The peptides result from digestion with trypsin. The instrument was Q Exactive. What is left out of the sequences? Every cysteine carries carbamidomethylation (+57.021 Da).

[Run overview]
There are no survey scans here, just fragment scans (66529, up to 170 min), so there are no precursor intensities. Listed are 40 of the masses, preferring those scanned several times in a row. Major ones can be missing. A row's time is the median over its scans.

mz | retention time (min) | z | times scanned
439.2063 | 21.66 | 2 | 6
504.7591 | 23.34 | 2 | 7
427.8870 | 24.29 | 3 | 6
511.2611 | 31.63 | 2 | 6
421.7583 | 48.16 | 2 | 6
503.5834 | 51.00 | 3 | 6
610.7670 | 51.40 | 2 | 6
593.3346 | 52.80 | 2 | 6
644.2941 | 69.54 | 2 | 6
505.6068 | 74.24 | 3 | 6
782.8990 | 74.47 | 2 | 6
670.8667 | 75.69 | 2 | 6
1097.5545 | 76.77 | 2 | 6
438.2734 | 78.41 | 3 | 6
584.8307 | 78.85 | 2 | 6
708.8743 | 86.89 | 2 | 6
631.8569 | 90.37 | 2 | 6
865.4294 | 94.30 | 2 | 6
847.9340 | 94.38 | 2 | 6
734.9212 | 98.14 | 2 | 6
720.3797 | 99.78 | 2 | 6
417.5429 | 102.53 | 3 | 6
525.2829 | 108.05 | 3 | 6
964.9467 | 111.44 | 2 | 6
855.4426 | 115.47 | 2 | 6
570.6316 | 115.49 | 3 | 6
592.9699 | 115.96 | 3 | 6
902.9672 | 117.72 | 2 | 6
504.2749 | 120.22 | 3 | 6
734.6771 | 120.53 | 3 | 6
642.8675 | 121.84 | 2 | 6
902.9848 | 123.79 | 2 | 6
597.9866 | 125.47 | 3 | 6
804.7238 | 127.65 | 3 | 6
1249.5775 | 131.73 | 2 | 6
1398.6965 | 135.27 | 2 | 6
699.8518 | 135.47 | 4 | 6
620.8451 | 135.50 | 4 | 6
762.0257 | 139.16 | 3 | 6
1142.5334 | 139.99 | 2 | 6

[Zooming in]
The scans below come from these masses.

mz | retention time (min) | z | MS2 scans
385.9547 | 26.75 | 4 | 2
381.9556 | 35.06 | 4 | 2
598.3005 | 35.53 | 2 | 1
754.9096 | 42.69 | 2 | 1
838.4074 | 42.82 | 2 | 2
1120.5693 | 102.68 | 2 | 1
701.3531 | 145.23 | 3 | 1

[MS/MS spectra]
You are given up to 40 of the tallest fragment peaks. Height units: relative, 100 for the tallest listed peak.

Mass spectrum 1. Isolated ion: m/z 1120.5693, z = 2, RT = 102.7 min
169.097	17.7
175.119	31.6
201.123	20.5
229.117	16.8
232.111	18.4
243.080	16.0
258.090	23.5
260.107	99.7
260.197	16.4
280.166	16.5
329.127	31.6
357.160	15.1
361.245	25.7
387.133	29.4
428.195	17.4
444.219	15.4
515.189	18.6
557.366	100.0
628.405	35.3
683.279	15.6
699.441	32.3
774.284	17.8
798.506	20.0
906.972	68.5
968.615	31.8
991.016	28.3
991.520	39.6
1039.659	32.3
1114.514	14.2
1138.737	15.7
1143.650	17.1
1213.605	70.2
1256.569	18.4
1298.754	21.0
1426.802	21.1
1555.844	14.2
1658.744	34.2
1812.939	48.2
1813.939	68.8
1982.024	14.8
Annotated peaks: int. PA = 169.097, int. VT = 201.123, a2+ = 232.111, int. CP = 258.090, b2+ = 260.107, y2+ = 260.197, int. CPA = 329.127, b3+ = 357.160, y3+ = 361.245, int. PCE = 387.133, b4+ = 428.195, int. PCEGA = 515.189, y5+ = 557.366, y6+ = 628.405, y7+ = 699.441, y8+ = 798.506, y18++ = 906.972, y10+ = 968.615, y20++ = 991.016, y20++ iso1 = 991.520, y11+ = 1039.659, y13+ = 1298.754, y15+ = 1426.802, y16+ = 1555.844, y18+ = 1812.939, y18+ iso1 = 1813.939
Assignment: VCPAPCEGACVAGLVAAPVTIK, probability 0.99

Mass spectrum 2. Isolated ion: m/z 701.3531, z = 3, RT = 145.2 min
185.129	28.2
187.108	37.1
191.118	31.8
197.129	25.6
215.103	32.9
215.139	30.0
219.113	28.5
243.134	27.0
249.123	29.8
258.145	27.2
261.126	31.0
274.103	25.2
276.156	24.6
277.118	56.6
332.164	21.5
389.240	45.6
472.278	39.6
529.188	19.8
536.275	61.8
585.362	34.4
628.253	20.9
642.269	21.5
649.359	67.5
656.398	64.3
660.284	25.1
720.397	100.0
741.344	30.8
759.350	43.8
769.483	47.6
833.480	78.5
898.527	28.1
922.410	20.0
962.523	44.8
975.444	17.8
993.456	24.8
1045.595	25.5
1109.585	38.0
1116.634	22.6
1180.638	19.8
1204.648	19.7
Annotated peaks: int. AL = 185.129, a2+ = 187.108, int. AF-CO = 191.118, b2+ = 215.103, int. EL-CO = 215.139, int. AF = 219.113, int. EL = 243.134, int. FE-CO = 249.123, y2-H2O+ = 258.145, int. LM[+15.9949] = 261.126, int. DGT = 274.103, y2+ = 276.156, int. FE = 277.118, int. ALM[+15.9949] = 332.164, y3+ = 389.240, y4-CH4SO+ = 472.278, y4+ = 536.275, y5-CH4SO+ = 585.362, b7-H2O+ = 628.253, y5+ = 649.359, y6-CH4SO+ = 656.398, y6+ = 720.397, b8-H2O+ = 741.344, b8+ = 759.350, y7-CH4SO+ = 769.483, y7+ = 833.480, y8-CH4SO+ = 898.527, b9+ = 922.410, y8+ = 962.523, b10-H2O+ = 975.444, b10+ = 993.456, y9-CH4SO+ = 1045.595, y9+ = 1109.585, y10-CH4SO+ = 1116.634, y10+ = 1180.638
Assignment: VDGTSDALYAFELALM[+15.9949]LEK, probability 0.99

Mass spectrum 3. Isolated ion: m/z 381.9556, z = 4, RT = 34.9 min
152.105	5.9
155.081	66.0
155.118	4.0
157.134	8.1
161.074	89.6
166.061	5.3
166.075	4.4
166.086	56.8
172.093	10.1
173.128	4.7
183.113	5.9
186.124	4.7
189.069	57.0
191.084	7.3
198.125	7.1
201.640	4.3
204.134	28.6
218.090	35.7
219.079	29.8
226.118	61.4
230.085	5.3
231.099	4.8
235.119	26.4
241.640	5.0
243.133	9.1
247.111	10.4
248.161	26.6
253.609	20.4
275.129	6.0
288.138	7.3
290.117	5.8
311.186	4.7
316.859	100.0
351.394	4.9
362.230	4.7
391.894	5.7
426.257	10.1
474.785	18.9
Annotated peaks: int. PG = 155.081, a2+ = 161.074, b2+ = 189.069, int. M[+15.9949]A-CO = 191.084, int. M[+15.9949]A = 219.079, int. APG = 226.118, int. PH = 235.119, y4++ = 241.640, int. VM[+15.9949] = 247.111, y2+ = 248.161, b3+ = 288.138, int. M[+15.9949]AA = 290.117, y9+++ = 316.859, y6++ = 362.230, y8++ = 426.257, y9++ = 474.785
Assignment: GMVM[+15.9949]AAPGAIKPHTK, probability 0.98

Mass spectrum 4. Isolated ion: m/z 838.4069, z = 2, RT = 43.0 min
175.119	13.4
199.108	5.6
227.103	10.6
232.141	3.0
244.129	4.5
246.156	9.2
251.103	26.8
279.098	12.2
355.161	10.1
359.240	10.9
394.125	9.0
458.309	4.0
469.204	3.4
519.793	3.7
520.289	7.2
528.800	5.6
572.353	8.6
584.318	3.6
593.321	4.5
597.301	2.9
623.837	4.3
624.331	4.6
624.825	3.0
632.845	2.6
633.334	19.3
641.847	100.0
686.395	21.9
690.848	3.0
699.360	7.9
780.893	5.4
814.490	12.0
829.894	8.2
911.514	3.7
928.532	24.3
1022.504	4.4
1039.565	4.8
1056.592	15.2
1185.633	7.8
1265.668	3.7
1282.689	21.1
Annotated peaks: y1+ = 175.119, int. PE-CO = 199.108, int. PE = 227.103, y2+ = 246.156, a2+ = 251.103, b2+ = 279.098, int. PEQ = 355.161, y3+ = 359.240, b3+ = 394.125, y4+ = 458.309, int. PEQN = 469.204, y9-NH3++ = 520.289, y9++ = 528.800, y5+ = 572.353, y10-H2O++ = 584.318, y10++ = 593.321, int. PEQNK = 597.301, y11-H2O++ = 632.845, y11-NH3++ = 633.334, y11++ = 641.847, y6+ = 686.395, y12-NH3++ = 690.848, y12++ = 699.360, y13++ = 780.893, y7+ = 814.490, parent-NH3++ = 829.894, y8-NH3+ = 911.514, y8+ = 928.532, y9-NH3+ = 1039.565, y9+ = 1056.592, y10+ = 1185.633, y11-NH3+ = 1265.668, y11+ = 1282.689
Assignment: DYDPEQNKNNVLAR, probability 0.99

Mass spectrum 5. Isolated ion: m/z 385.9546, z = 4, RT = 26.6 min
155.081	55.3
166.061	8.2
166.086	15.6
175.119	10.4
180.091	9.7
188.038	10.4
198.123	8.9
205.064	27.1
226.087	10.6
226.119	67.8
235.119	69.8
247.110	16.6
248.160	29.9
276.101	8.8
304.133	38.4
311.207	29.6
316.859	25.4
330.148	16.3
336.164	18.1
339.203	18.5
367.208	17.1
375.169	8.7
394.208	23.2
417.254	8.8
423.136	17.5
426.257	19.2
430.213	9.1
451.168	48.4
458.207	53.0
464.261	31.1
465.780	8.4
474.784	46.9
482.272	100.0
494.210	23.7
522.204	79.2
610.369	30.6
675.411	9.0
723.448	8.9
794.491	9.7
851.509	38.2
Against scan 3, the neutral mass is about 16.00 Da heavier. Recurring here: that scan's y2+, y8++, y9++ and y9+++. Shifted by that mass: that scan's b2+ to 205.064, b3+ to 304.133.
Annotated peaks: int. PG = 155.081, b2+ = 205.064, int. APG = 226.119, int. PH = 235.119, int. M[+15.9949]V = 247.110, y2+ = 248.160, b3+ = 304.133, y9+++ = 316.859, int. PHT = 336.164, int. PGAI = 339.203, y3-H2O+ = 367.208, y8-H2O++ = 417.254, y8++ = 426.257, b4+ = 451.168, b5-CH4SO+ = 458.207, y4-H2O+ = 464.261, y9-H2O++ = 465.780, y9++ = 474.784, y4+ = 482.272, a5+ = 494.210, b5+ = 522.204, y5+ = 610.369, y6+ = 723.448, y7+ = 794.491, y8+ = 851.509
Assignment: GM[+15.9949]VM[+15.9949]AAPGAIKPHTK, probability 0.99

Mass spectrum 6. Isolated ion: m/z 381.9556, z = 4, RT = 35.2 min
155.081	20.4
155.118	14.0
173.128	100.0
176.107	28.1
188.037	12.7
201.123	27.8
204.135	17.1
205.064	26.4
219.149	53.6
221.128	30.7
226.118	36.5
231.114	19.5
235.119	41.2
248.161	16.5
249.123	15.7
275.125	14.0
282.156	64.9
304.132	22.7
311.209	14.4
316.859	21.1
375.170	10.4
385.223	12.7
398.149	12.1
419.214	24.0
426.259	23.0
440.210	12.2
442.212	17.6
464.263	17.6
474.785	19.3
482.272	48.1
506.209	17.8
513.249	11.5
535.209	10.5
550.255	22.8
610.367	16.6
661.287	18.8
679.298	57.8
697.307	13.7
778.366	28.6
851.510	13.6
The same precursor as scan 3 and at about the same time. A modification may sit on another residue here, which would move the fragments between the two sites. Recurring here: scan 3's y2+, y8++, y9++ and y9+++.
Annotated peaks: b2+ = 205.064, int. APG = 226.118, y2+ = 248.161, b3+ = 304.132, y9+++ = 316.859, y3+ = 385.223, y8++ = 426.259, b5-CH4SO+ = 442.212, y4-H2O+ = 464.263, y9++ = 474.785, y4+ = 482.272, b5+ = 506.209, b6-CH4SO+ = 513.249, y5+ = 610.367, y8+ = 851.510
Assignment: GM[+15.9949]VMAAPGAIKPHTK, probability 0.98

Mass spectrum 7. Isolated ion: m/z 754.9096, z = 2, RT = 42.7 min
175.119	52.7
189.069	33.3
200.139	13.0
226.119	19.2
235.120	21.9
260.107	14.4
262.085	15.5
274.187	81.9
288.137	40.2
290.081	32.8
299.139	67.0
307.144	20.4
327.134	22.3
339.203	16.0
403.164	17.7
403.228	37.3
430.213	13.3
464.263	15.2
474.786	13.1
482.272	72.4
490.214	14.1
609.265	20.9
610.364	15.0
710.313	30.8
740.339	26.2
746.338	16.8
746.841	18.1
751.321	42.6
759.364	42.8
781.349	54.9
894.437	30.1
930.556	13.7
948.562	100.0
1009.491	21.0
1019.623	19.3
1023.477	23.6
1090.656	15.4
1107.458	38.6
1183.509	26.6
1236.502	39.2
Against scan 3, this peptide measures about 15.99 Da lighter. Shared peaks include scan 3's b2+, b3+ and y9++.
Annotated peaks: b2+ = 189.069, int. APG = 226.119, b3+ = 288.137, int. PGAI = 339.203, y4-H2O+ = 464.263, y9++ = 474.786, y4+ = 482.272, b5+ = 490.214, y5+ = 610.364, y9-H2O+ = 930.556, y9+ = 948.562
Assignment: GMVMAAPGAIKPHTK, probability 0.99

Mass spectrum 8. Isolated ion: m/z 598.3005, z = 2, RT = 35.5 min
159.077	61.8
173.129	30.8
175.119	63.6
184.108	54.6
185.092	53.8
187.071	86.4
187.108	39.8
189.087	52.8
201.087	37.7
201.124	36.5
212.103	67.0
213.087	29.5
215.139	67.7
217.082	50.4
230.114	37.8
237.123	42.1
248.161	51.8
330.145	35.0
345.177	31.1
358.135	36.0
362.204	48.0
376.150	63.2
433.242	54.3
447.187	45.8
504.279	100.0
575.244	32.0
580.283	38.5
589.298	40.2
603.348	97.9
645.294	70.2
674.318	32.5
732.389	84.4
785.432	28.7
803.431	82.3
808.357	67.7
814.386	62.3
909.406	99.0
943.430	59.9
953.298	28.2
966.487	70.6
Annotated peaks: int. AE = 201.087, b2-H2O+ = 212.103, b2-NH3+ = 213.087, b2+ = 230.114, y2+ = 248.161, y3-NH3+ = 345.177, y3+ = 362.204, b3-NH3+ = 376.150, y4+ = 433.242, b4-NH3+ = 447.187, y5+ = 504.279, b5-H2O+ = 575.244, parent-H2O++ = 589.298, y6+ = 603.348, b6-H2O+ = 674.318, y7+ = 732.389, y8+ = 803.431, y9+ = 966.487
Assignment: QTYAEVAANTK, probability 0.99

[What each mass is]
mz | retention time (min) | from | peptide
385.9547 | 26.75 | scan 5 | GM[+15.9949]VM[+15.9949]AAPGAIKPHTK
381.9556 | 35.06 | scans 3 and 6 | GM[+15.9949]VMAAPGAIKPHTK
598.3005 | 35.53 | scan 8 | QTYAEVAANTK
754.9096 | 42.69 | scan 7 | GMVMAAPGAIKPHTK
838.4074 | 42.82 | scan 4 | DYDPEQNKNNVLAR
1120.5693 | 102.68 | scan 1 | VCPAPCEGACVAGLVAAPVTIK
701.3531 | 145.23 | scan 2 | VDGTSDALYAFELALM[+15.9949]LEK